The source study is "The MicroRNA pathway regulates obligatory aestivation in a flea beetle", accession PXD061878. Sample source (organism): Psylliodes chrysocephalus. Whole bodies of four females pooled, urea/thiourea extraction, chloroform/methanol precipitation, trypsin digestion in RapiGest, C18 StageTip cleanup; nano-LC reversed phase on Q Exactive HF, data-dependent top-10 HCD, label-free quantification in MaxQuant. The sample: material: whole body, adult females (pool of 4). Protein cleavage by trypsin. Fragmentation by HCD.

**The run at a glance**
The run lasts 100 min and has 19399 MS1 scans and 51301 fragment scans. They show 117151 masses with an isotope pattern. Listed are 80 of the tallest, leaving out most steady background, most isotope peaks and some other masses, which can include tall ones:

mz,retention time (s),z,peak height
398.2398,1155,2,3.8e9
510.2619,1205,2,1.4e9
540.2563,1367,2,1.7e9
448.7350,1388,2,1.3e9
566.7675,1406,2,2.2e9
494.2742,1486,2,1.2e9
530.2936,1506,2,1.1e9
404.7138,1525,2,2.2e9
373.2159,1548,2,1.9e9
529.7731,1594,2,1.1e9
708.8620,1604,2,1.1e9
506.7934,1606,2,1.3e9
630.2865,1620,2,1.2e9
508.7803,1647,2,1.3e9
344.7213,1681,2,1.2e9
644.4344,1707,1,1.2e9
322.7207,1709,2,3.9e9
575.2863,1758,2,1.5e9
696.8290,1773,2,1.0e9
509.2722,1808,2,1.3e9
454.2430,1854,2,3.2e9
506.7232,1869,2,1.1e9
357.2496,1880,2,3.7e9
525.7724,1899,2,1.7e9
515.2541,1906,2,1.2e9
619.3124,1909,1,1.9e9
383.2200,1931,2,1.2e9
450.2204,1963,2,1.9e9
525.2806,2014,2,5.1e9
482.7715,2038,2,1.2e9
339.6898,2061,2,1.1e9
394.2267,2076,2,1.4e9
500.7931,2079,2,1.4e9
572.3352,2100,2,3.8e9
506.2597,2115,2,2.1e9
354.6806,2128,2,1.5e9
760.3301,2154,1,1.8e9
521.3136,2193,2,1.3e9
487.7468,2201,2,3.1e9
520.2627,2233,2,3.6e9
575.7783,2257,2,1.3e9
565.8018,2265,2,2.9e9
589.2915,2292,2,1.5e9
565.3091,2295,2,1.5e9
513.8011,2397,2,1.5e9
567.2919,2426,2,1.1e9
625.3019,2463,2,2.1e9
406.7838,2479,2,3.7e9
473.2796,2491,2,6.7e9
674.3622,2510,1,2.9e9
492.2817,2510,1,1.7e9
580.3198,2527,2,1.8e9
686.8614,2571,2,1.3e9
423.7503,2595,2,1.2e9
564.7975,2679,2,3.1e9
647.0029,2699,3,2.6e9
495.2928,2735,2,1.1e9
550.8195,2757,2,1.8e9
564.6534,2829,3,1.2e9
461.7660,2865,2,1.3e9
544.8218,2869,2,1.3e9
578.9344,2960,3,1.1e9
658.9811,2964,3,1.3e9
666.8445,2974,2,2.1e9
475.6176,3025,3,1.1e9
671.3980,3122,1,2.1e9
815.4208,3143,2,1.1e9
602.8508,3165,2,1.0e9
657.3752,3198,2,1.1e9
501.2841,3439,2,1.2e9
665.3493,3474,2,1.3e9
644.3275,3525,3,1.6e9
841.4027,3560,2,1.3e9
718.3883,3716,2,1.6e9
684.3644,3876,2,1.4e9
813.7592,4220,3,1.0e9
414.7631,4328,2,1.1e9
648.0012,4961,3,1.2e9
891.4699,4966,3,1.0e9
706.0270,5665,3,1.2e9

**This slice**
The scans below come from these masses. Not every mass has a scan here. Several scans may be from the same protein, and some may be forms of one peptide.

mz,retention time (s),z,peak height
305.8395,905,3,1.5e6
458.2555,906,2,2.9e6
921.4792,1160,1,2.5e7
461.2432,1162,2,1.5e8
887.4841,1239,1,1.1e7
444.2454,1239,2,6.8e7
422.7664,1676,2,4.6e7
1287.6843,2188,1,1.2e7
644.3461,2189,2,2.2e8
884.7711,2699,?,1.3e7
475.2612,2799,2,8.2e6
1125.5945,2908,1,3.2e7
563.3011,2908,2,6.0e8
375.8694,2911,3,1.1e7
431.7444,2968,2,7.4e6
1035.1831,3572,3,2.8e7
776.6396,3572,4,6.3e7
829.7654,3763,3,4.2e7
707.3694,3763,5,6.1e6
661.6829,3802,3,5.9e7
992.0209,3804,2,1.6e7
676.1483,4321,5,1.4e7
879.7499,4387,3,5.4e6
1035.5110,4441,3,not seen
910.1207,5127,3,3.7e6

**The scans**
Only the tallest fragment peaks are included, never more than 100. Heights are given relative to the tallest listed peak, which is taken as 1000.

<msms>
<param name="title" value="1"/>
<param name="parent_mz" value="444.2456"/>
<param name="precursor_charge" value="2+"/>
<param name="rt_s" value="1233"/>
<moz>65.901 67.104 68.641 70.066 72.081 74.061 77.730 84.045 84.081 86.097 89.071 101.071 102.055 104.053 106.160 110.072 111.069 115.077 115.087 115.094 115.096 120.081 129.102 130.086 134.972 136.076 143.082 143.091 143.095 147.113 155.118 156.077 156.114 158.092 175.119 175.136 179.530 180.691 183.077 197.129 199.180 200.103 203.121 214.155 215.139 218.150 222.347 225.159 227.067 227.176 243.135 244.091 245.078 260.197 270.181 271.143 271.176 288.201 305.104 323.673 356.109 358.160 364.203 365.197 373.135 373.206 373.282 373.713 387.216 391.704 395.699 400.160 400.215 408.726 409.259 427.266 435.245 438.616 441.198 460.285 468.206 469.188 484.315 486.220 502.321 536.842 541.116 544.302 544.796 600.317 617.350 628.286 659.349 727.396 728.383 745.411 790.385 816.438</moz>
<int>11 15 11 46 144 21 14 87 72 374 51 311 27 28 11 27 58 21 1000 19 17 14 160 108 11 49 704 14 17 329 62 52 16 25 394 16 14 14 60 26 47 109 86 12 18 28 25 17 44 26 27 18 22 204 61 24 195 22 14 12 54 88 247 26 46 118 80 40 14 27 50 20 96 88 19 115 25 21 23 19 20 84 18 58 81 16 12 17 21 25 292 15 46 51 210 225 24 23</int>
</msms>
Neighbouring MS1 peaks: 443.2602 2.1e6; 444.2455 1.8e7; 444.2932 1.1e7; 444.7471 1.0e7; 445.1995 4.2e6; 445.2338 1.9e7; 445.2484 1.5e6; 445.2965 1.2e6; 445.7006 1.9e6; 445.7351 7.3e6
What each peak is: y1 +K at 147.113 | y2 +L at 260.197 | y3 +L at 373.282 | y4 +E at 502.321 | y5 +D at 617.350 | y6 +Q at 745.411 | y6++ at 373.206 | y7 +A at 816.438 | y7++ at 408.726 | b2 +AA at 143.082 | b3 +Q at 271.143 | b6 +DEL at 628.286 | y1-H2O at 129.102 | y1-NH3 at 130.086 | y4-H2O at 484.315 | y5-NH3 at 600.317 | y6-H2O at 727.396 | y6-NH3 at 728.383 | y6-H2O++ at 364.203 | y7-NH3++ at 400.215 | a2 at 115.087 | prec-H2O++ at 435.245 | internal LL-CO at 199.180 | internal AQ at 200.103 | internal EL-CO at 215.139 | internal DE-H2O at 227.067 | internal LL at 227.176 | internal EL at 243.135 | internal QD at 244.091 | internal DE at 245.078 | internal DEL at 358.160 | internal QDE at 373.135 | internal QDEL at 486.220 | imm(E-H2O) at 84.045 | imm(K-NH3) at 84.081 | imm(L/I) at 86.097 | imm(Q) at 101.071 | imm(E) at 102.055
Proposed peptide: AAQDELLK (0.90); AAQDELIK (0.05)
I/L variants: identical fragment masses.
Protein: Fructose-bisphosphate aldolase (PSYICH_LOCUS3347, A0A9P0G8W3)

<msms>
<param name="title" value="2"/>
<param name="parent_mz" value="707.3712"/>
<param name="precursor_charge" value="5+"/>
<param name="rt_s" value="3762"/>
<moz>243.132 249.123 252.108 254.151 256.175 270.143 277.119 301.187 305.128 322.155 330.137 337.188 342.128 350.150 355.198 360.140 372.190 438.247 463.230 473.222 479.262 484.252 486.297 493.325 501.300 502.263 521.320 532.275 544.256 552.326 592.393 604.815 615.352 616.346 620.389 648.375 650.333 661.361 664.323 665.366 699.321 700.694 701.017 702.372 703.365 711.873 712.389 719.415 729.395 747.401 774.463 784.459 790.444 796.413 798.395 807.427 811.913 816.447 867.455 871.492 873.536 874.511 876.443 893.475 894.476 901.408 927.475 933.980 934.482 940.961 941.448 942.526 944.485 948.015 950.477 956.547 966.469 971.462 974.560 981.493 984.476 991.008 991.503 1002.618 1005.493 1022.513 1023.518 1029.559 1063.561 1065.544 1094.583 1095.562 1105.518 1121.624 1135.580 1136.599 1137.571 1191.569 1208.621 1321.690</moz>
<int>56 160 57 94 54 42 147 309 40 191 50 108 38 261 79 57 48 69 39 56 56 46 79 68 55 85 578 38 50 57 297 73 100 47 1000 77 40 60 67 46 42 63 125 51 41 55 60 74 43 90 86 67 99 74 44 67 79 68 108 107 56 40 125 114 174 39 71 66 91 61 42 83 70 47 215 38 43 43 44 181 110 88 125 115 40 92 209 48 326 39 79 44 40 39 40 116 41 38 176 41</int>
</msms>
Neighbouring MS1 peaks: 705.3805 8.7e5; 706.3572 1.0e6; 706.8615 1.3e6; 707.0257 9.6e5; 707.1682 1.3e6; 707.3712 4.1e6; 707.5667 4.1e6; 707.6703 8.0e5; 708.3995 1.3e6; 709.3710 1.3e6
What each peak is: y3 +PGK at 301.187 | y4 +H at 438.247 | y6 +NL at 665.366 | y7 +M at 796.413 | y8 +A at 867.455 | y9 +N at 981.493 | y10 +L at 1094.583 | y11 +N at 1208.621 | y11++ at 604.815 | y12 +I at 1321.690 | y12++ at 661.361 | y13++ +T at 711.873 | y14++ +A at 747.401 | y15++ +E at 811.913 | y16++ +E at 876.443 | y17++ +E at 940.961 | y18++ +S at 984.476 | y21++ +GGQ at 1105.518 | b2 +RV at 256.175 | b5 +PPA at 521.320 | b6 +V at 620.389 | b8 +PG at 774.463 | b9 +V at 873.536 | b10 +T at 974.560 | b11-H2O++ at 552.326 | a5 at 493.325 | a6 at 592.393 | prec-H2O^5 at 703.365 | internal VPG at 254.151 | internal PGVT at 355.198 | internal PGVTF at 502.263 | internal PGVTFL at 615.352
Proposed peptide: RVPPAVPGVTFLSGGQSEEEATINLNAMNLHPGK selected as M+2 (0.99)
Protein: Fructose-bisphosphate aldolase (PSYICH_LOCUS3347, A0A9P0G8W3)

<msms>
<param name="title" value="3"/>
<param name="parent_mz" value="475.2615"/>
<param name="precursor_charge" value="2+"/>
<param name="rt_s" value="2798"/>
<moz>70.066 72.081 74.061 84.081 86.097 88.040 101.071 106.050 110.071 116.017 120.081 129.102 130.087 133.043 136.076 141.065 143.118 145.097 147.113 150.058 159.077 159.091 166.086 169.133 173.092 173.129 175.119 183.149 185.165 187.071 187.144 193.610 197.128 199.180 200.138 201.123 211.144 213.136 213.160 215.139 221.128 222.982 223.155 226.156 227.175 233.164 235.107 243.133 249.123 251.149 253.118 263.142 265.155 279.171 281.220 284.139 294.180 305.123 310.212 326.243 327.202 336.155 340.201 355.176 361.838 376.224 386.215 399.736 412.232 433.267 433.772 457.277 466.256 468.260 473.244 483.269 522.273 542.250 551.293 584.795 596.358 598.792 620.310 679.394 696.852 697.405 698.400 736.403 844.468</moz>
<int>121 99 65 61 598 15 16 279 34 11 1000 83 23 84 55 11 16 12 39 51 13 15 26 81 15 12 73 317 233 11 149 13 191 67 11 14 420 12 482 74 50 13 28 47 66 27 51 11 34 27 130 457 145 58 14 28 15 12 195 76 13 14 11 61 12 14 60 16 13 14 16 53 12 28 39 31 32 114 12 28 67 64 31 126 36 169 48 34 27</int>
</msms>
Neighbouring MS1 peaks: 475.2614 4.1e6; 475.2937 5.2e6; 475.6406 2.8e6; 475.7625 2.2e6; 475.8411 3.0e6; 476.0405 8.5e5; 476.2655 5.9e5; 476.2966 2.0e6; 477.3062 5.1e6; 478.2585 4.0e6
What each peak is: y1 +S at 106.050 | y2 +F at 253.118 | b2 +KP at 226.156 | b3 +W at 412.232 | b4 +A at 483.269 | b5 +L at 596.358 | b6 +T at 697.405 | b7 +F at 844.468 | y1-H2O at 88.040 | y2-H2O at 235.107 | y3-H2O at 336.155 | b6-H2O at 679.394 | b6-H2O++ at 340.201 | prec-H2O++ at 466.256 | internal PWA at 355.176 | internal PWAL at 468.260 | imm(P) at 70.066 | imm(T) at 74.061 | imm(K-NH3) at 84.081 | imm(L/I) at 86.097 | imm(F) at 120.081 | imm(W) at 159.091
Proposed peptide: KPWALTFS (0.98)
Protein: Fructose-bisphosphate aldolase (PSYICH_LOCUS3347, A0A9P0G8W3)

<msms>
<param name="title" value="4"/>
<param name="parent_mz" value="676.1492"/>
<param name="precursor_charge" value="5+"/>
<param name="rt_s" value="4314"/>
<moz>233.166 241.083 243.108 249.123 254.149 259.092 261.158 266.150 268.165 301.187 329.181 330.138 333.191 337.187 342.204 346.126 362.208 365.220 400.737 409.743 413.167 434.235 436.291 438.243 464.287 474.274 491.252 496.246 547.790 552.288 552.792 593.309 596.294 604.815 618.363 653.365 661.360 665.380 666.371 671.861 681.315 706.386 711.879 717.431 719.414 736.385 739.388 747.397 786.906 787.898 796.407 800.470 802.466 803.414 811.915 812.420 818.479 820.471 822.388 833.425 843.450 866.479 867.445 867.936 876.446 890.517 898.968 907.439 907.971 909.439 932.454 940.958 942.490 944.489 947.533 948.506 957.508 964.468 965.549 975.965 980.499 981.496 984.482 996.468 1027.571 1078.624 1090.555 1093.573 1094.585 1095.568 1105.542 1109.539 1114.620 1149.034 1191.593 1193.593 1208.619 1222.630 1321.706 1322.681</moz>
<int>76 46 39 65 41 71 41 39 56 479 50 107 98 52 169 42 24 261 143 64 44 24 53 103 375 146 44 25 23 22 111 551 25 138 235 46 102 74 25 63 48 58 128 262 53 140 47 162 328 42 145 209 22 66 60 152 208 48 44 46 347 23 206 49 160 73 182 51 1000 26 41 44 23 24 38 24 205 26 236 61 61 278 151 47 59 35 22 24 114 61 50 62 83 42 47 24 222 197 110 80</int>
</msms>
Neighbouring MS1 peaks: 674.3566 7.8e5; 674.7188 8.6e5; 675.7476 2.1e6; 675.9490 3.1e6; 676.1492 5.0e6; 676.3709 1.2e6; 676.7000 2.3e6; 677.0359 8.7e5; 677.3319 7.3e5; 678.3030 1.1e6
What each peak is: y3 +PGK at 301.187 | y4 +H at 438.243 | y6 +NL at 665.380 | y6++ at 333.191 | y7 +M at 796.407 | y8 +A at 867.445 | y8++ at 434.235 | y9 +N at 981.496 | y9++ at 491.252 | y10 +L at 1094.585 | y10++ at 547.790 | y11 +N at 1208.619 | y11++ at 604.815 | y12 +I at 1321.706 | y12++ at 661.360 | y13++ +T at 711.879 | y14++ +A at 747.397 | y15++ +E at 811.915 | y16++ +E at 876.446 | y17++ +E at 940.958 | y18++ +S at 984.482 | y21++ +GGQ at 1105.542 | y22++ +S at 1149.034 | b4 at 365.220 | b5 +V at 464.287 | b7 +PG at 618.363 | b8 +V at 717.431 | b9 +T at 818.479 | b10 +F at 965.549 | b11 +L at 1078.624 | y9-NH3 at 964.468 | y11-NH3 at 1191.593 | y11-NH3++ at 596.294 | y15-NH3++ at 803.414 | y16-NH3++ at 867.936 | y17-NH3++ at 932.454 | y18-NH3++ at 975.965 | b9-H2O at 800.470 | b10-H2O at 947.533 | a5 at 436.291 | internal FL-CO at 233.166 | internal EE-H2O at 241.083 | internal GGQ at 243.108 | internal TF at 249.123 | internal VPG at 254.149 | internal EE at 259.092 | internal FL at 261.158 | internal PPA at 266.150 | internal PAV at 268.165 | internal TIN at 329.181 | internal SEE at 346.126 | internal TFL at 362.208 | y15++ isotope at 812.420
Proposed peptide: VPPAVPGVTFLSGGQSEEEATINLNAMNLHPGK selected as M+2 (0.98)
Protein: Fructose-bisphosphate aldolase (PSYICH_LOCUS3347, A0A9P0G8W3)

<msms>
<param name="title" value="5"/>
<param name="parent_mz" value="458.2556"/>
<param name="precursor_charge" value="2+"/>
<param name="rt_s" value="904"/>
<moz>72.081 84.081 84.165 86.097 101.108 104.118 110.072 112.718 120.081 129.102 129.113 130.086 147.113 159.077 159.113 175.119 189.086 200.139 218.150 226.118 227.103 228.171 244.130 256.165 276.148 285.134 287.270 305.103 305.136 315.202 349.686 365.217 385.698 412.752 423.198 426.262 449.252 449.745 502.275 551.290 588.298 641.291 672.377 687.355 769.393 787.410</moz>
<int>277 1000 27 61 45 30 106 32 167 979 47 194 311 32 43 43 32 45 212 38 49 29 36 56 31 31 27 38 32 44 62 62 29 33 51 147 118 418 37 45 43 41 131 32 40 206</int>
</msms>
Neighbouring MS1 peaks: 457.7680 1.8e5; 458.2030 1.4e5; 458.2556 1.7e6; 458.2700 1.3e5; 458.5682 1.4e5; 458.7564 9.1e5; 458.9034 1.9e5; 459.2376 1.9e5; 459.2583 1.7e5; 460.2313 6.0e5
What each peak is: y1 +K at 147.113 | y2 +A at 218.150 | y3 +F at 365.217 | y4 +H at 502.275 | y6 +GI at 672.377 | y7 +D at 787.410 | b2 +KD at 244.130 | b5 +GIH at 551.290 | b5++ at 276.148 | b6++ +F at 349.686 | b7 +A at 769.393 | y1-H2O at 129.102 | y1-NH3 at 130.086 | y2-H2O at 200.139 | y7-NH3++ at 385.698 | b2-H2O at 226.118 | b2-NH3 at 227.103 | a1 at 101.108 | prec-H2O++ at 449.252 | prec-NH3++ at 449.745 | internal HF at 285.134 | internal DGIH at 423.198 | imm(K-NH3) at 84.081 | imm(L/I) at 86.097 | imm(H) at 110.072 | imm(F) at 120.081
Proposed peptide: KDGIHFAK (0.99)
Protein: Fructose-bisphosphate aldolase (PSYICH_LOCUS3347, A0A9P0G8W3)

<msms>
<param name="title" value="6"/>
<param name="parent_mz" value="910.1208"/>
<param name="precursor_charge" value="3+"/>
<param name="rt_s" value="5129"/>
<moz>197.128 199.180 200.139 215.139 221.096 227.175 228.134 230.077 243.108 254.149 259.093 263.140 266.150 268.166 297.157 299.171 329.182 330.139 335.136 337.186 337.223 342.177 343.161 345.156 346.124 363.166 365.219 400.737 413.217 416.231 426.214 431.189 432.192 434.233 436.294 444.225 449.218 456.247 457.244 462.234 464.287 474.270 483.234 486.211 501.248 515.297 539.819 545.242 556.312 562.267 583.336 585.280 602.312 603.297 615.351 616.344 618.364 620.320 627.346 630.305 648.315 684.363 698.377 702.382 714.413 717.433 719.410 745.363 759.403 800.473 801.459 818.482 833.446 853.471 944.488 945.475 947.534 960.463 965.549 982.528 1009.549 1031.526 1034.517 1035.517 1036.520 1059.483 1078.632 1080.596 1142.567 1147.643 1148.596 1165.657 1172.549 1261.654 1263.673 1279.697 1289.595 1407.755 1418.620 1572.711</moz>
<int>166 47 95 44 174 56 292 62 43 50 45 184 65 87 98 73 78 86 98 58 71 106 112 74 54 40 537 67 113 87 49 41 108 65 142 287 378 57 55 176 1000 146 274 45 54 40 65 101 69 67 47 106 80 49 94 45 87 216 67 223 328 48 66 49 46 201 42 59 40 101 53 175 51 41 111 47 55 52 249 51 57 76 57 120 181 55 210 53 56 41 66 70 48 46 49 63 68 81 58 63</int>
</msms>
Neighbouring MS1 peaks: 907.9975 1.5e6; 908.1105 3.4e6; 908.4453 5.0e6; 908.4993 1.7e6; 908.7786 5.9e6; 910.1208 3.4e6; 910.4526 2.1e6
What each peak is: y2 +AM at 221.096 | y3 +N at 335.136 | y5 +NL at 562.267 | b2 +VP at 197.128 | b4 +PA at 365.219 | b5 +V at 464.287 | b7 +PG at 618.364 | b8 +V at 717.433 | b9 +T at 818.482 | b10 +F at 965.549 | b11 +L at 1078.632 | b12 +S at 1165.657 | b14 +GG at 1279.697 | b15 +Q at 1407.755 | y4-NH3 at 431.189 | y5-NH3 at 545.242 | b9-H2O at 800.473 | b10-H2O at 947.534 | b12-H2O at 1147.643 | a4 at 337.223 | a5 at 436.294 | internal GGQ at 243.108 | internal VPG at 254.149 | internal PPA at 266.150 | internal PAV at 268.166 | internal LNA at 299.171 | internal TIN at 329.182 | internal SGGQ at 330.139 | internal NLN at 342.177 | internal SEE at 346.124 | internal NLNA at 413.217 | internal PGVTFL at 615.351
Proposed peptide: VPPAVPGVTFLSGGQSEEEATINLNAM (0.99)
Protein: Fructose-bisphosphate aldolase (PSYICH_LOCUS3347, A0A9P0G8W3)

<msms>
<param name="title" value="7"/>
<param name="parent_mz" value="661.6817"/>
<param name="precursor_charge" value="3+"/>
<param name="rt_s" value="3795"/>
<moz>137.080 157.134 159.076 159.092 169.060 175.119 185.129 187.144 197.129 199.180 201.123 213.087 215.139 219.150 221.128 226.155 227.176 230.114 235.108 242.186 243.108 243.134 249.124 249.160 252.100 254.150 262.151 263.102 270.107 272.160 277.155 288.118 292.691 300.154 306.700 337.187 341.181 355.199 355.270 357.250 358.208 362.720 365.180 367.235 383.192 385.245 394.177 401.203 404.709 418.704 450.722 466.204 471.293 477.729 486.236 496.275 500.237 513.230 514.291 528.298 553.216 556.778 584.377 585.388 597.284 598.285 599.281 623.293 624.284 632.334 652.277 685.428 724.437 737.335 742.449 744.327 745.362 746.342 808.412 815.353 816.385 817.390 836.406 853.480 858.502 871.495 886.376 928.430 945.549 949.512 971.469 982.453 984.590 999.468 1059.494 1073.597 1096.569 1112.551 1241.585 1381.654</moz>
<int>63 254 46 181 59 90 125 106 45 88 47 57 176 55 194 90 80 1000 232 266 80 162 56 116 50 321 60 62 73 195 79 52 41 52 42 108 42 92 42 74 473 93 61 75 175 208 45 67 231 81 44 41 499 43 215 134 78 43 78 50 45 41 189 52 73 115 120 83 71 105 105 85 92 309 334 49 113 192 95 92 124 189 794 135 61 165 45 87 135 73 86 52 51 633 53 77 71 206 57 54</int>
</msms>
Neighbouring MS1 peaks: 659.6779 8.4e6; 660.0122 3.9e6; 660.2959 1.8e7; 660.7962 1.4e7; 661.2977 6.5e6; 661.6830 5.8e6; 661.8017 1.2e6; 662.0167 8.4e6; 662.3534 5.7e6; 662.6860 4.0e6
What each peak is: y2 +PN at 230.114 | y3 +K at 358.208 | y4 +L at 471.293 | y5 +L at 584.377 | y5++ at 292.691 | y6 +T at 685.428 | y7 +G at 742.449 | y8 +E at 871.495 | b2 +AL at 185.129 | b4 +WD at 486.236 | b5 +H at 623.293 | b6 +N at 737.335 | b7 +V at 836.406 | b7++ at 418.704 | b8 +Y at 999.468 | b8++ at 500.237 | b9 +L at 1112.551 | b9++ at 556.778 | b10 +E at 1241.585 | y2-NH3 at 213.087 | y3-NH3 at 341.181 | y7-H2O at 724.437 | y7-H2O++ at 362.720 | y8-H2O at 853.480 | b12-H2O at 1381.654 | a2 at 157.134 | a7 at 808.412 | a8 at 971.469 | internal GT at 159.076 | internal TL-CO at 187.144 | internal TL-H2O at 197.129 | internal LL-CO at 199.180 | internal TL at 215.139 | internal KP at 226.155 | internal LL at 227.176 | internal LK at 242.186 | internal LE at 243.134 | internal YL-CO at 249.160 | internal GTL-H2O at 254.150 | internal EGT-H2O at 270.107 | internal GTL at 272.160 | internal YL at 277.155 | internal EGT at 288.118 | internal LEG at 300.154 | internal LLK at 355.270 | internal GTLL at 385.245 | internal LEGT at 401.203 | internal DHNV at 466.204 | internal WDHN at 553.216 | imm(W) at 159.092
Proposed peptide: ALWDHNVYLEGTLLKPN (0.99)
Protein: Fructose-bisphosphate aldolase (PSYICH_LOCUS3347, A0A9P0G8W3)

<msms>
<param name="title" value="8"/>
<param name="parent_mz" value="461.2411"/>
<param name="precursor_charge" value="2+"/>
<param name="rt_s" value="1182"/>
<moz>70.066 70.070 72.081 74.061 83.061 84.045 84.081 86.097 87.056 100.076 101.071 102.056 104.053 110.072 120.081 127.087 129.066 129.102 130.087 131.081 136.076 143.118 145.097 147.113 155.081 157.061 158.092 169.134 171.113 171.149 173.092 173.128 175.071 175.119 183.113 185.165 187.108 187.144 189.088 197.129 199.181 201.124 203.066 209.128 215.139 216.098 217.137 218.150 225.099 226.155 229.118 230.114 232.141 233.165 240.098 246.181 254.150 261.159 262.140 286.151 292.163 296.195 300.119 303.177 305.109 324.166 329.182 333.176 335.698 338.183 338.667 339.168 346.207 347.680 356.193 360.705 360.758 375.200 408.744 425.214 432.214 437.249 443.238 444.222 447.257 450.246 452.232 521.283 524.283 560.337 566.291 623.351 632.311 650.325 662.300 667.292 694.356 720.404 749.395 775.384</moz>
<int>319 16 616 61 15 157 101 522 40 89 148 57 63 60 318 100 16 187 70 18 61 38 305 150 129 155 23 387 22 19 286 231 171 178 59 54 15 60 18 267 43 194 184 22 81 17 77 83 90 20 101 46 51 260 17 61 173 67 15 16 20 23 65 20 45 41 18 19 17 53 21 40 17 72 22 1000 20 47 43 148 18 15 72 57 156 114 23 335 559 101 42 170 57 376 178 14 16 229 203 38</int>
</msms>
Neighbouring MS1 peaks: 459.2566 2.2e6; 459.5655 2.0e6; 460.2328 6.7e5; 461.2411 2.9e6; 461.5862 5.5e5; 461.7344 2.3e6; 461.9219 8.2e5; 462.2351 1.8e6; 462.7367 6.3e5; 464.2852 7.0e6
What each peak is: y1 +R at 175.119 | y2 +Q at 303.177 | y3 +F at 450.246 | y4 +A at 521.283 | y5 +E at 650.325 | y6 +V at 749.395 | y6++ at 375.200 | b2 +AT at 173.092 | y1-NH3 at 158.092 | y2-NH3 at 286.151 | y5-H2O at 632.311 | b2-H2O at 155.081 | b3-H2O at 254.150 | a2 at 145.097 | imm(V) at 72.081 | imm(T) at 74.061 | imm(E-H2O) at 84.045 | imm(Q) at 101.071 | imm(E) at 102.056 | imm(F) at 120.081
Proposed peptide: ATVEAFQR (0.99)
Protein: Fructose-bisphosphate aldolase (PSYICH_LOCUS3347, A0A9P0G8W3)
Probably mixed in: SDPVVSYR, 2+, precursor 461.73. Ions: b2 at 203.066 | b3 at 300.119 | y2 at 338.183 | y3 at 425.214 | y4 at 524.283 | y5 at 623.351 | y6 at 720.404

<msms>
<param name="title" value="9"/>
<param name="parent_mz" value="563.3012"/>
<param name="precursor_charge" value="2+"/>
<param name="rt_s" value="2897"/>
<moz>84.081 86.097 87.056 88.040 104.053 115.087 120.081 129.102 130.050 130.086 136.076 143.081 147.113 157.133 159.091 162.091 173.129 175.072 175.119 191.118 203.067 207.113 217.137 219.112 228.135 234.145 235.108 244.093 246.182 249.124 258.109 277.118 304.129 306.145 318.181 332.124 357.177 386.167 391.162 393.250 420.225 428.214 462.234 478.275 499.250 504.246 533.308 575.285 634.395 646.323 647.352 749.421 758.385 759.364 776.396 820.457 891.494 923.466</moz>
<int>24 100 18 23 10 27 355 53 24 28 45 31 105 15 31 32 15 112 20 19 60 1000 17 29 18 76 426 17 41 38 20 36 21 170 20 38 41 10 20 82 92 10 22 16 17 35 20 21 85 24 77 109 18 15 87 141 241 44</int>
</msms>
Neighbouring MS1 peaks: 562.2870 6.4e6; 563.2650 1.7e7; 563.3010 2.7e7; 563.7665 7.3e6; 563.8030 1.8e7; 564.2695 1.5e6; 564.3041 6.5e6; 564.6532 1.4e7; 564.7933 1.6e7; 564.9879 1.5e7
What each peak is: y1 +K at 147.113 | y2 +V at 246.182 | y3 +F at 393.250 | y6 +AGL at 634.395 | y7 +D at 749.421 | y8 +A at 820.457 | y9 +A at 891.494 | b2 +SF at 235.108 | b3 +A at 306.145 | y1-H2O at 129.102 | y1-NH3 at 130.086 | a2 at 207.113 | internal AA-CO at 115.087 | internal AA at 143.081 | internal FA-CO at 191.118 | internal FA at 219.112 | internal DAG at 244.093 | internal AAD at 258.109 | internal GLF at 318.181 | internal DAGL at 357.177 | imm(K-NH3) at 84.081 | imm(L/I) at 86.097 | imm(D) at 88.040 | imm(F) at 120.081
Proposed peptide: SFAADAGLFVK (0.99)
Protein: Fructose-bisphosphate aldolase (PSYICH_LOCUS3347, A0A9P0G8W3)
Probably mixed in: DSFENIWSK, 2+, precursor 563.26. Ions: b2 at 203.067 | y2 at 234.145 | y3 at 420.225 | y4 at 533.308 | y5 at 647.352 | y6 at 776.396 | y7 at 923.466

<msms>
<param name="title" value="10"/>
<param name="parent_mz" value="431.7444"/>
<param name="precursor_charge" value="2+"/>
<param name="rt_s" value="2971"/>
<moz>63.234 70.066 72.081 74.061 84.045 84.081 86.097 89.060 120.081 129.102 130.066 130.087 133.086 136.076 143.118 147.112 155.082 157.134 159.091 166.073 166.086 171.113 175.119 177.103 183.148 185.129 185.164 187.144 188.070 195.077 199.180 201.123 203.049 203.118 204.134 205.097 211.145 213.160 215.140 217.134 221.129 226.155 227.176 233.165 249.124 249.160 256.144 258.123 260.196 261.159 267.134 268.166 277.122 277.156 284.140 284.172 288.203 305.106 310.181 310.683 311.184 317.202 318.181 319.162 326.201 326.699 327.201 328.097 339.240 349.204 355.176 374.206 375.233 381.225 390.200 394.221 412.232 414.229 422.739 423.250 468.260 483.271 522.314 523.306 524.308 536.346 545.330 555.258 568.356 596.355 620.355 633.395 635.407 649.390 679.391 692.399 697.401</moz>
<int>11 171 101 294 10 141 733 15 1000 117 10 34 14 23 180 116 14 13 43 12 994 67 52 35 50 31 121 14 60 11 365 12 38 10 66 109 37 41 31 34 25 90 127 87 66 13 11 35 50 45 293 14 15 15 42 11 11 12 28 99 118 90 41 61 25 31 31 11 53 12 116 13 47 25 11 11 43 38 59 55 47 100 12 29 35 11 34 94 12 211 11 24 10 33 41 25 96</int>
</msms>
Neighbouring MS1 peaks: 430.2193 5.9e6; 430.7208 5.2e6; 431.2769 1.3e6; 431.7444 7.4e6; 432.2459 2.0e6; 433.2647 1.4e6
Relative to scan 3, this peptide measures about 87.03 Da lighter. Recurring here: scan 3's b2, b3, b4, b5 and b6. Moved by the same mass: that scan's y2 to 166.086 (y1 here).
What each peak is: y1 +F at 166.086 | y2 +T at 267.134 | b2 +KP at 226.155 | b3 +W at 412.232 | b4 +A at 483.271 | b5 +L at 596.355 | b6 +T at 697.401 | b6++ at 349.204 | y2-H2O at 249.124 | b3-H2O at 394.221 | b6-H2O at 679.391 | a5 at 568.356 | prec-H2O++ at 422.739 | internal AL-CO at 157.134 | internal AL at 185.129 | internal LT-CO at 187.144 | internal LT at 215.140 | internal PW-CO at 256.144 | internal WA at 258.123 | internal PW at 284.140 | internal PWA at 355.176 | internal PWAL at 468.260 | imm(P) at 70.066 | imm(T) at 74.061 | imm(K-NH3) at 84.081 | imm(L/I) at 86.097 | imm(F) at 120.081 | imm(W) at 159.091
Proposed peptide: KPWALTF (0.90)
Protein: Fructose-bisphosphate aldolase (PSYICH_LOCUS3347, A0A9P0G8W3)

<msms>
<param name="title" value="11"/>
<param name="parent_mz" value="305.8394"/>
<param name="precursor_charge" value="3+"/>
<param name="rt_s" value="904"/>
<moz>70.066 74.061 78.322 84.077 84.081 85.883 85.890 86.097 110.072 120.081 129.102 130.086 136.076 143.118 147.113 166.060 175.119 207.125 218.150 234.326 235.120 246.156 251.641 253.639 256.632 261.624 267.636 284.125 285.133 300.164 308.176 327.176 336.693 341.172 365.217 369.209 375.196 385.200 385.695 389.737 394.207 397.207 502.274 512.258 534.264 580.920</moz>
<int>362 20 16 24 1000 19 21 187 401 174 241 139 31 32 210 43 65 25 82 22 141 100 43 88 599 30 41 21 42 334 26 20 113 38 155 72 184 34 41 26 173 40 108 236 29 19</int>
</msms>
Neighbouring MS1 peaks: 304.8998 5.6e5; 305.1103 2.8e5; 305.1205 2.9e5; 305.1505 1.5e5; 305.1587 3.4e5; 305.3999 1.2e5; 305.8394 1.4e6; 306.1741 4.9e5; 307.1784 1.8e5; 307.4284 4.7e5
Same neutral mass as scan 5, at another charge and at about the same time. Shared peaks include that scan's y1, y2, y3 and y4.
What each peak is: y1 +K at 147.113 | y1++ at 74.061 | y2 +A at 218.150 | y3 +F at 365.217 | y4 +H at 502.274 | y4++ at 251.641 | y6++ +GI at 336.693 | y7++ +D at 394.207 | b7++ at 385.200 | y1-H2O at 129.102 | y1-NH3 at 130.086 | y7-NH3++ at 385.695 | b3-NH3 at 284.125 | b4-NH3 at 397.207 | b5-NH3 at 534.264 | b5-NH3++ at 267.636 | b6-NH3++ at 341.172 | prec-NH3+++ at 300.164 | internal HF at 285.133 | imm(K-NH3) at 84.081 | imm(L/I) at 86.097 | imm(H) at 110.072 | imm(F) at 120.081
Proposed peptide: KDGIHFAK (0.99)
Protein: Fructose-bisphosphate aldolase (PSYICH_LOCUS3347, A0A9P0G8W3)

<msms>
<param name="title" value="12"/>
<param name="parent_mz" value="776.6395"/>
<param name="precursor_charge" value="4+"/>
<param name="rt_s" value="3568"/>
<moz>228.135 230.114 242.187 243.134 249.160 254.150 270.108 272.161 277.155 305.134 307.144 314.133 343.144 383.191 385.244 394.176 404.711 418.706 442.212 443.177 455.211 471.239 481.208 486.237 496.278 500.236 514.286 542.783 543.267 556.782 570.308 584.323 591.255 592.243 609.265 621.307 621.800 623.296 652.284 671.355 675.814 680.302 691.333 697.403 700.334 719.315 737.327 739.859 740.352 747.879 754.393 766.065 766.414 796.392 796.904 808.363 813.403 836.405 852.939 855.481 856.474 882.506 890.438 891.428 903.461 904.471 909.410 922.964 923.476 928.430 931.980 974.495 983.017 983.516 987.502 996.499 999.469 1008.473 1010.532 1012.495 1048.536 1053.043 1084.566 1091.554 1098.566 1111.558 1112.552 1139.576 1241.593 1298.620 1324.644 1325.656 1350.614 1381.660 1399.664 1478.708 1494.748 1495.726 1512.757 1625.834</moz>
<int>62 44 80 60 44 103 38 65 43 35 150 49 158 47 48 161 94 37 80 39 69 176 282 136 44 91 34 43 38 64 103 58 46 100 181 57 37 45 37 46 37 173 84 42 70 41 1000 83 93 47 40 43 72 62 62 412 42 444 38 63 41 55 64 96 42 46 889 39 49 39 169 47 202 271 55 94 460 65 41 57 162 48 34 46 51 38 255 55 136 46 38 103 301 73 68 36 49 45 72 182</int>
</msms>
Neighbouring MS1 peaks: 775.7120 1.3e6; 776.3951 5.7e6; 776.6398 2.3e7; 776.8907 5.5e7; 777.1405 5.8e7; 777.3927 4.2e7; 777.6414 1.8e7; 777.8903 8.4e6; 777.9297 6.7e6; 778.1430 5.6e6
Against scan 7, the neutral mass is about 1120.51 Da heavier. The peaks in common include that scan's b6, b7, b7++, b8, b8++, b9, b9++ and b10. Shifted by that mass, divided by the ion's charge: scan 7's y2 to 1350.614 (y13 here), y3 to 1478.708 (y14 here), y5++ to 852.939 (y16++ here).
What each peak is: y2 +C[Carbamidomethyl]K at 307.144 | y3 +S at 394.176 | y4 +S at 481.208 | y5 +Q at 609.265 | y5++ at 305.134 | y6 +A at 680.302 | y8 +AG at 808.363 | y9 +T at 909.410 | y9++ at 455.211 | y10 +V at 1008.473 | y13 +PNM at 1350.614 | y13++ at 675.814 | y14 +K at 1478.708 | y14++ at 739.859 | y15++ +L at 796.392 | y16++ +L at 852.939 | y17++ +T at 903.461 | y18++ +G at 931.980 | y19++ +E at 996.499 | y20++ +L at 1053.043 | b4 at 486.237 | b5 +H at 623.296 | b6 +N at 737.327 | b7 +V at 836.405 | b7++ at 418.706 | b8 +Y at 999.469 | b8++ at 500.236 | b9 +L at 1112.552 | b9++ at 556.782 | b10 +E at 1241.593 | b10++ at 621.307 | b11 +G at 1298.620 | b12 +T at 1399.664 | b12++ at 700.334 | b13 +L at 1512.757 | b14 +L at 1625.834 | b17++ +KPN at 983.017 | b18++ +M at 1048.536 | b20+++ +VT at 766.065 | y5-H2O at 591.255 | y5-NH3 at 592.243 | y18-H2O++ at 922.964 | y18-NH3++ at 923.476 | y19-H2O++ at 987.502 | b6-H2O at 719.315 | b12-H2O at 1381.660 | b12-H2O++ at 691.333 | b13-H2O at 1494.748 | b13-NH3 at 1495.726 | b13-H2O++ at 747.879 | b17-NH3++ at 974.495 | b20-H2O++ at 1139.576 | internal TAG at 230.114 | internal LK at 242.187 | internal LE at 243.134 | internal YL-CO at 249.160 | internal GTL-H2O at 254.150 | internal GTL at 272.161 | internal YL at 277.155 | internal PNM at 343.144 | internal GTLL at 385.244 | internal PNMV at 442.212 | internal KPNM at 471.239 | b17++ isotope at 983.516
Proposed peptide: ALWDHNVYLEGTLLKPNMVTAGAQSSC[Carbamidomethyl]K (0.99)
Protein: Fructose-bisphosphate aldolase (PSYICH_LOCUS3347, A0A9P0G8W3)

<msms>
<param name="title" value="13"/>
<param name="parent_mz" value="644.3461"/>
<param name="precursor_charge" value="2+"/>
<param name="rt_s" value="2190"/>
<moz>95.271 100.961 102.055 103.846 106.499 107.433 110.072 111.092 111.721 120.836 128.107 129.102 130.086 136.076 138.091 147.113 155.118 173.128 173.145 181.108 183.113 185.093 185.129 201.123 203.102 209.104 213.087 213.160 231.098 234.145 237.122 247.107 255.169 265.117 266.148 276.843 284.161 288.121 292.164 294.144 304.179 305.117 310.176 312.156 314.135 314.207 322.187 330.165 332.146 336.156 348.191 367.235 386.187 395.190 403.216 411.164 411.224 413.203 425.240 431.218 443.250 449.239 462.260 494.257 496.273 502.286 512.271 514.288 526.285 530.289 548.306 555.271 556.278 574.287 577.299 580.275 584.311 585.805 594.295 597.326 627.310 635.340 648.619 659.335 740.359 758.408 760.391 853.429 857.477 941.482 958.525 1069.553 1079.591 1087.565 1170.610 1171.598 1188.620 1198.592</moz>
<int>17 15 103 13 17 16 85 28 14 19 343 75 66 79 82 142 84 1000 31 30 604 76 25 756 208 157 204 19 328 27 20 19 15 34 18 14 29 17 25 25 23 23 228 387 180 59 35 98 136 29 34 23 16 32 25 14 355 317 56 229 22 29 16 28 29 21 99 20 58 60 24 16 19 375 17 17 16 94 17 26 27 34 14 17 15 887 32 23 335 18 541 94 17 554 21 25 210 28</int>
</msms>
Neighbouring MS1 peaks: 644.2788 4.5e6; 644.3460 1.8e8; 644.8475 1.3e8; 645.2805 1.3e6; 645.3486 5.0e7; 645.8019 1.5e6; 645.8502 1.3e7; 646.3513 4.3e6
What each peak is: y1 +K at 147.113 | y2 +Y at 310.176 | y3 +T at 411.224 | y4 +Y at 574.287 | y6 +LA at 758.408 | y7 +V at 857.477 | y8 +T at 958.525 | y9 +E at 1087.565 | y10 +T at 1188.620 | b2 +VT at 201.123 | b3 +E at 330.165 | b4 +T at 431.218 | y1-H2O at 129.102 | y1-NH3 at 130.086 | y2-H2O at 292.164 | y4-H2O at 556.278 | y5-H2O at 627.310 | y9-H2O at 1069.553 | y10-H2O at 1170.610 | y10-NH3 at 1171.598 | y10-H2O++ at 585.805 | b2-H2O at 183.113 | b3-H2O at 312.156 | b4-H2O at 413.203 | b5-H2O at 512.271 | a2 at 173.128 | a4 at 403.216 | prec-H2O++ at 635.340 | internal LA at 185.129 | internal TE-CO at 203.102 | internal TE-H2O at 213.087 | internal VL at 213.160 | internal TE at 231.098 | internal YT-CO at 237.122 | internal YT-H2O at 247.107 | internal YT at 265.117 | internal TET-H2O at 314.135 | internal TVL at 314.207 | internal TET at 332.146 | internal AYT at 336.156 | internal LAY at 348.191 | internal ETVL at 443.250 | internal LAYT at 449.239 | imm(E) at 102.055 | imm(Y) at 136.076
Proposed peptide: VTETVLAYTYK (0.99)
Protein: Fructose-bisphosphate aldolase (PSYICH_LOCUS3347, A0A9P0G8W3)

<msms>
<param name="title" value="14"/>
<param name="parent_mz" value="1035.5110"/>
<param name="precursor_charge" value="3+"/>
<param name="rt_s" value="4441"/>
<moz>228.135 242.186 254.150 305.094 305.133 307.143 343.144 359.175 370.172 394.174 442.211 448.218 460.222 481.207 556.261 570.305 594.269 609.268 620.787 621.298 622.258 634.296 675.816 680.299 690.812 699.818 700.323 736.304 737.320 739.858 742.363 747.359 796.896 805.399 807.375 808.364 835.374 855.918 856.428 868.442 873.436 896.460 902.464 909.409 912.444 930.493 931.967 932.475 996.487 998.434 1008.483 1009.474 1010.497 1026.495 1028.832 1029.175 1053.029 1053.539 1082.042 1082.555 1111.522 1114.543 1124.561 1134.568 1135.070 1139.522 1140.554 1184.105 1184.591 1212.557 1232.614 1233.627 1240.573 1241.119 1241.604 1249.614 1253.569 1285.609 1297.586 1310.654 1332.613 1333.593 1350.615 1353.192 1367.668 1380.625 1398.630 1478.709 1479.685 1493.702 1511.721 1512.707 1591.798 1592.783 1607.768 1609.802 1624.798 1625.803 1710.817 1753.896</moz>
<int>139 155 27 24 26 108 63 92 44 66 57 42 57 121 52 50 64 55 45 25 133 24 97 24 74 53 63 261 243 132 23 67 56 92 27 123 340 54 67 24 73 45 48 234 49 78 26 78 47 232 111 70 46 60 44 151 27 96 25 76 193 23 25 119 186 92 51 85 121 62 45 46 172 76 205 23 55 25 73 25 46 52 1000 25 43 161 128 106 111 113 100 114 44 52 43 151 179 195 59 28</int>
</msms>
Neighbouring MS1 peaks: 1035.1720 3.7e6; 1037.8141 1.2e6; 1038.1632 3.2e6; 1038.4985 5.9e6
What each peak is: y2 +C[Carbamidomethyl]K at 307.143 | y3 +S at 394.174 | y4 +S at 481.207 | y5 +Q at 609.268 | y5++ at 305.133 | y6 +A at 680.299 | y7 +G at 737.320 | y8 +A at 808.364 | y9 +T at 909.409 | y10 +V at 1008.483 | y11 +M at 1139.522 | y12 +N at 1253.569 | y13 +P at 1350.615 | y13++ at 675.816 | y14 +K at 1478.709 | y14++ at 739.858 | y15 +L at 1591.798 | y18++ +GTL at 931.967 | y19++ +E at 996.487 | y20++ +L at 1053.029 | y21++ +Y at 1134.568 | y23++ +NV at 1241.119 | b10 at 1241.604 | b10++ at 621.298 | b12++ +GT at 700.323 | b14 +LL at 1625.803 | b15 +K at 1753.896 | b21++ at 1184.105 | y13-H2O at 1332.613 | y13-NH3 at 1333.593 | y23-NH3++ at 1232.614 | prec-H2O+++ at 1029.175 | internal LK at 242.186 | internal PNM at 343.144 | internal PNMV at 442.211 | y18++ isotope at 932.475 | y20++ isotope at 1053.539 | y21++ isotope at 1135.070
Proposed peptide: ALWDHNVYLEGTLLKPNMVTAGAQSSC[Carbamidomethyl]K selected as M+1 (0.40); ALWDHN[Deamidated]VYLEGTLLKPNMVTAGAQSSC[Carbamidomethyl]K (0.40)
The extra dalton could be deamidation or an isotope peak.
Protein: Fructose-bisphosphate aldolase (PSYICH_LOCUS3347, A0A9P0G8W3), if the peptide is right

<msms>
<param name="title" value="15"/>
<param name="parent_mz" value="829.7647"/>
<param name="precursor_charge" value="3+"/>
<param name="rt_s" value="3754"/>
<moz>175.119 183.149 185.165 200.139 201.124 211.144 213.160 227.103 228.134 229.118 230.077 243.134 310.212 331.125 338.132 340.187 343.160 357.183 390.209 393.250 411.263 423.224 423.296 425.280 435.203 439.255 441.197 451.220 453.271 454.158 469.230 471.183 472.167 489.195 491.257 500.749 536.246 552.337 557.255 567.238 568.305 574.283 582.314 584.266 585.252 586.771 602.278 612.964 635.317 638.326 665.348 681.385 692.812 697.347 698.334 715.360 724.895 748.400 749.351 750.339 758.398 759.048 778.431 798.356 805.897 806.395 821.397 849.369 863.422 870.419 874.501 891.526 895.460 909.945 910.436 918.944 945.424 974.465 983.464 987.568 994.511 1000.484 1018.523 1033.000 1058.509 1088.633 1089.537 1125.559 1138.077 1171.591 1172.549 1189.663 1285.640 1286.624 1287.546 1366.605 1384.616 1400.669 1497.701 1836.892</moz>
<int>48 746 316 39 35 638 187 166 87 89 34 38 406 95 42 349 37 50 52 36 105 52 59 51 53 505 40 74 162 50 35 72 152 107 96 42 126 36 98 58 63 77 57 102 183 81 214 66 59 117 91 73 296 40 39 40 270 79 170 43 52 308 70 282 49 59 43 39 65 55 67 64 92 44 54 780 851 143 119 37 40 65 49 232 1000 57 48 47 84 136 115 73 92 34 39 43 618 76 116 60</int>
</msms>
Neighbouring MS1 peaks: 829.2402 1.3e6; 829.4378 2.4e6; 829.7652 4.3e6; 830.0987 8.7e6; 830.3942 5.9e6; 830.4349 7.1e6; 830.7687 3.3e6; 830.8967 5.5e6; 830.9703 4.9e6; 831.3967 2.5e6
What each peak is: y3 +C[Carbamidomethyl]QK at 435.203 | y4 +T at 536.246 | y5 +V at 635.317 | y6 +L at 748.400 | y7 +D at 863.422 | y8 +H at 1000.484 | y8++ at 500.749 | y10 +GD at 1172.549 | y10++ at 586.771 | y12 +PD at 1384.616 | y12++ at 692.812 | y13 +L at 1497.701 | y13++ at 749.351 | y14++ +I at 805.897 | y15++ +E at 870.419 | y16 +P at 1836.892 | y16++ at 918.944 | y17++ +E at 983.464 | y18++ +V at 1033.000 | y19++ +I at 1089.537 | y20++ +P at 1138.077 | y20+++ at 759.048 | b2 +IV at 213.160 | b3 +P at 310.212 | b4 +I at 423.296 | y12-H2O at 1366.605 | y16-H2O++ at 909.945 | y16-NH3++ at 910.436 | y17-H2O++ at 974.465 | a2 at 185.165 | internal PEI at 340.187 | internal PIVE at 439.255 | internal PEIL at 453.271 | internal EPEI at 469.230 | internal PIVEPE at 665.348 | y14++ isotope at 806.395
Proposed peptide: IVPIVEPEILPDGDHDLVTC[Carbamidomethyl]QK (0.99)
Protein: Fructose-bisphosphate aldolase (PSYICH_LOCUS3347, A0A9P0G8W3)

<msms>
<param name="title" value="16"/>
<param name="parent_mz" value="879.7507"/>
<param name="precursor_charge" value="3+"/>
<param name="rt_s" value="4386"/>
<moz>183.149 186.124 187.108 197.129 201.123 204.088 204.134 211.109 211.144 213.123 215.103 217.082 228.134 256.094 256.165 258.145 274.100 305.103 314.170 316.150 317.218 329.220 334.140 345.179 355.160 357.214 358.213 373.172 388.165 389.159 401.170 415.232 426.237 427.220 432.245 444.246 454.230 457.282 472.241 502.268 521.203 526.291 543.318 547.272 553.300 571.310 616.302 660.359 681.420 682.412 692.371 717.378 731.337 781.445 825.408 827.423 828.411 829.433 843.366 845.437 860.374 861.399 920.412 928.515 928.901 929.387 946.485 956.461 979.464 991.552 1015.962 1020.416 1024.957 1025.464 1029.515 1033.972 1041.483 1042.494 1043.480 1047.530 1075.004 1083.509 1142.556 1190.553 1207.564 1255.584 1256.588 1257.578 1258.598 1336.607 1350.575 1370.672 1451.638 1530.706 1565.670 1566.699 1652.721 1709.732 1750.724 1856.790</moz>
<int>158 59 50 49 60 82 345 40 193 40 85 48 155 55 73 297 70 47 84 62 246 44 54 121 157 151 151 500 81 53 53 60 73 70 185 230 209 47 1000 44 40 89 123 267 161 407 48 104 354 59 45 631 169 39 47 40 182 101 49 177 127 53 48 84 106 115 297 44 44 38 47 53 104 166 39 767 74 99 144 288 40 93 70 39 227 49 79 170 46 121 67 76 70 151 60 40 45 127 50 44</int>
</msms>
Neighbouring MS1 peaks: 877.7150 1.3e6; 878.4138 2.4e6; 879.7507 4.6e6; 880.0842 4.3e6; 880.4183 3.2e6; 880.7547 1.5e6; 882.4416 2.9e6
What each peak is: y2 +GK at 204.134 | y3 +L at 317.218 | y4 +D at 432.245 | y5 +D at 547.272 | y6 +L at 660.359 | y7 +G at 717.378 | y8 +Q at 845.437 | y9 +T at 946.485 | y10 +T at 1047.530 | y11 +C[Carbamidomethyl] at 1207.564 | y12 +E at 1336.607 | y13 +D at 1451.638 | y14 +N at 1565.670 | y15 +S at 1652.721 | y16 +G at 1709.732 | y17 +F at 1856.790 | y17++ at 928.901 | y19++ +PL at 1033.972 | y20++ +V at 1083.509 | b2 +VD at 215.103 | b3 +T at 316.150 | b4 +G at 373.172 | b5 +V at 472.241 | b6 +V at 571.310 | b8 +PL at 781.445 | b9 +F at 928.515 | y2-H2O at 186.124 | y8-H2O at 827.423 | y8-NH3 at 828.411 | y10-H2O at 1029.515 | y19-H2O++ at 1024.957 | y19-NH3++ at 1025.464 | b4-H2O at 355.160 | b5-H2O at 454.230 | b6-H2O at 553.300 | a2 at 187.108 | a4 at 345.179 | a5 at 444.246 | a6 at 543.318 | internal PL-CO at 183.149 | internal VP at 197.129 | internal PL at 211.144 | internal DT at 217.082 | internal GVV at 256.165 | internal TGV at 258.145 | internal TGVV at 357.214 | internal PLF at 358.213 | internal PLFG at 415.232 | internal VPLF at 457.282 | internal PLFGS at 502.268
Proposed peptide: VDTGVVPLFGSNDEC[Carbamidomethyl]TTQGLDDLGK (0.99)
Protein: Fructose-bisphosphate aldolase (PSYICH_LOCUS3347, A0A9P0G8W3)
Probably mixed in: VQC[Carbamidomethyl]IDVSMMFAEAVR, 2+, precursor 878.42. Ions: b2 at 228.134 | b3 at 388.165 | y6 at 692.371 | y9 at 1041.483 | y11 at 1255.584

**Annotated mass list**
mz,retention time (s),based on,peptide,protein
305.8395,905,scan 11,KDGIHFAK,Fructose-bisphosphate aldolase (A0A9P0G8W3)
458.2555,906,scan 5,KDGIHFAK,Fructose-bisphosphate aldolase (A0A9P0G8W3)
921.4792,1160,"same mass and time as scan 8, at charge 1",ATVEAFQR,Fructose-bisphosphate aldolase (A0A9P0G8W3)
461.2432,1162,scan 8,ATVEAFQR,Fructose-bisphosphate aldolase (A0A9P0G8W3)
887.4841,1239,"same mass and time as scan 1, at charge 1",AAQDELLK,Fructose-bisphosphate aldolase (A0A9P0G8W3)
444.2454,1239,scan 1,AAQDELLK,Fructose-bisphosphate aldolase (A0A9P0G8W3)
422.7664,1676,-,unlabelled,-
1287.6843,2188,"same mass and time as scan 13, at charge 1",VTETVLAYTYK,Fructose-bisphosphate aldolase (A0A9P0G8W3)
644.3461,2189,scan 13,VTETVLAYTYK,Fructose-bisphosphate aldolase (A0A9P0G8W3)
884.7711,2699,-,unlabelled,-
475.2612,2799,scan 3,KPWALTFS,Fructose-bisphosphate aldolase (A0A9P0G8W3)
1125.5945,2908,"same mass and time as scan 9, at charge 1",SFAADAGLFVK,Fructose-bisphosphate aldolase (A0A9P0G8W3)
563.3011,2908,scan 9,SFAADAGLFVK,Fructose-bisphosphate aldolase (A0A9P0G8W3)
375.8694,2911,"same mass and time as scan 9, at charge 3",SFAADAGLFVK,Fructose-bisphosphate aldolase (A0A9P0G8W3)
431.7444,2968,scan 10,KPWALTF,Fructose-bisphosphate aldolase (A0A9P0G8W3)
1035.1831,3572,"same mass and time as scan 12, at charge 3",ALWDHNVYLEGTLLKPNMVTAGAQSSC[Carbamidomethyl]K,Fructose-bisphosphate aldolase (A0A9P0G8W3)
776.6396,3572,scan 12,ALWDHNVYLEGTLLKPNMVTAGAQSSC[Carbamidomethyl]K,Fructose-bisphosphate aldolase (A0A9P0G8W3)
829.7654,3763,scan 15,IVPIVEPEILPDGDHDLVTC[Carbamidomethyl]QK,Fructose-bisphosphate aldolase (A0A9P0G8W3)
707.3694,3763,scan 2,RVPPAVPGVTFLSGGQSEEEATINLNAMNLHPGK selected as M+2,Fructose-bisphosphate aldolase (A0A9P0G8W3)
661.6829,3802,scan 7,ALWDHNVYLEGTLLKPN,Fructose-bisphosphate aldolase (A0A9P0G8W3)
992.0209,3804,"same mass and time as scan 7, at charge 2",ALWDHNVYLEGTLLKPN,Fructose-bisphosphate aldolase (A0A9P0G8W3)
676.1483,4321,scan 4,VPPAVPGVTFLSGGQSEEEATINLNAMNLHPGK selected as M+2,Fructose-bisphosphate aldolase (A0A9P0G8W3)
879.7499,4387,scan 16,VDTGVVPLFGSNDEC[Carbamidomethyl]TTQGLDDLGK,Fructose-bisphosphate aldolase (A0A9P0G8W3)
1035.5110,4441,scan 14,ALWDHNVYLEGTLLKPNMVTAGAQSSC[Carbamidomethyl]K selected as M+1 (only a guess),"Fructose-bisphosphate aldolase (A0A9P0G8W3), if the peptide is right"
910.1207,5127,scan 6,VPPAVPGVTFLSGGQSEEEATINLNAM,Fructose-bisphosphate aldolase (A0A9P0G8W3)

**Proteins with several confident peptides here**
- Scans 1, 2, 3, 4, 5, 6, 7, 8, 9, 10, 11, 12, 13, 15 and 16: 14 peptides of Fructose-bisphosphate aldolase (PSYICH_LOCUS3347, A0A9P0G8W3). These scans cover residues 109-133, 140-147, 183-243, 252-301, 323-330 and 350-360 of its 364 residues. Scan 14 may belong here too.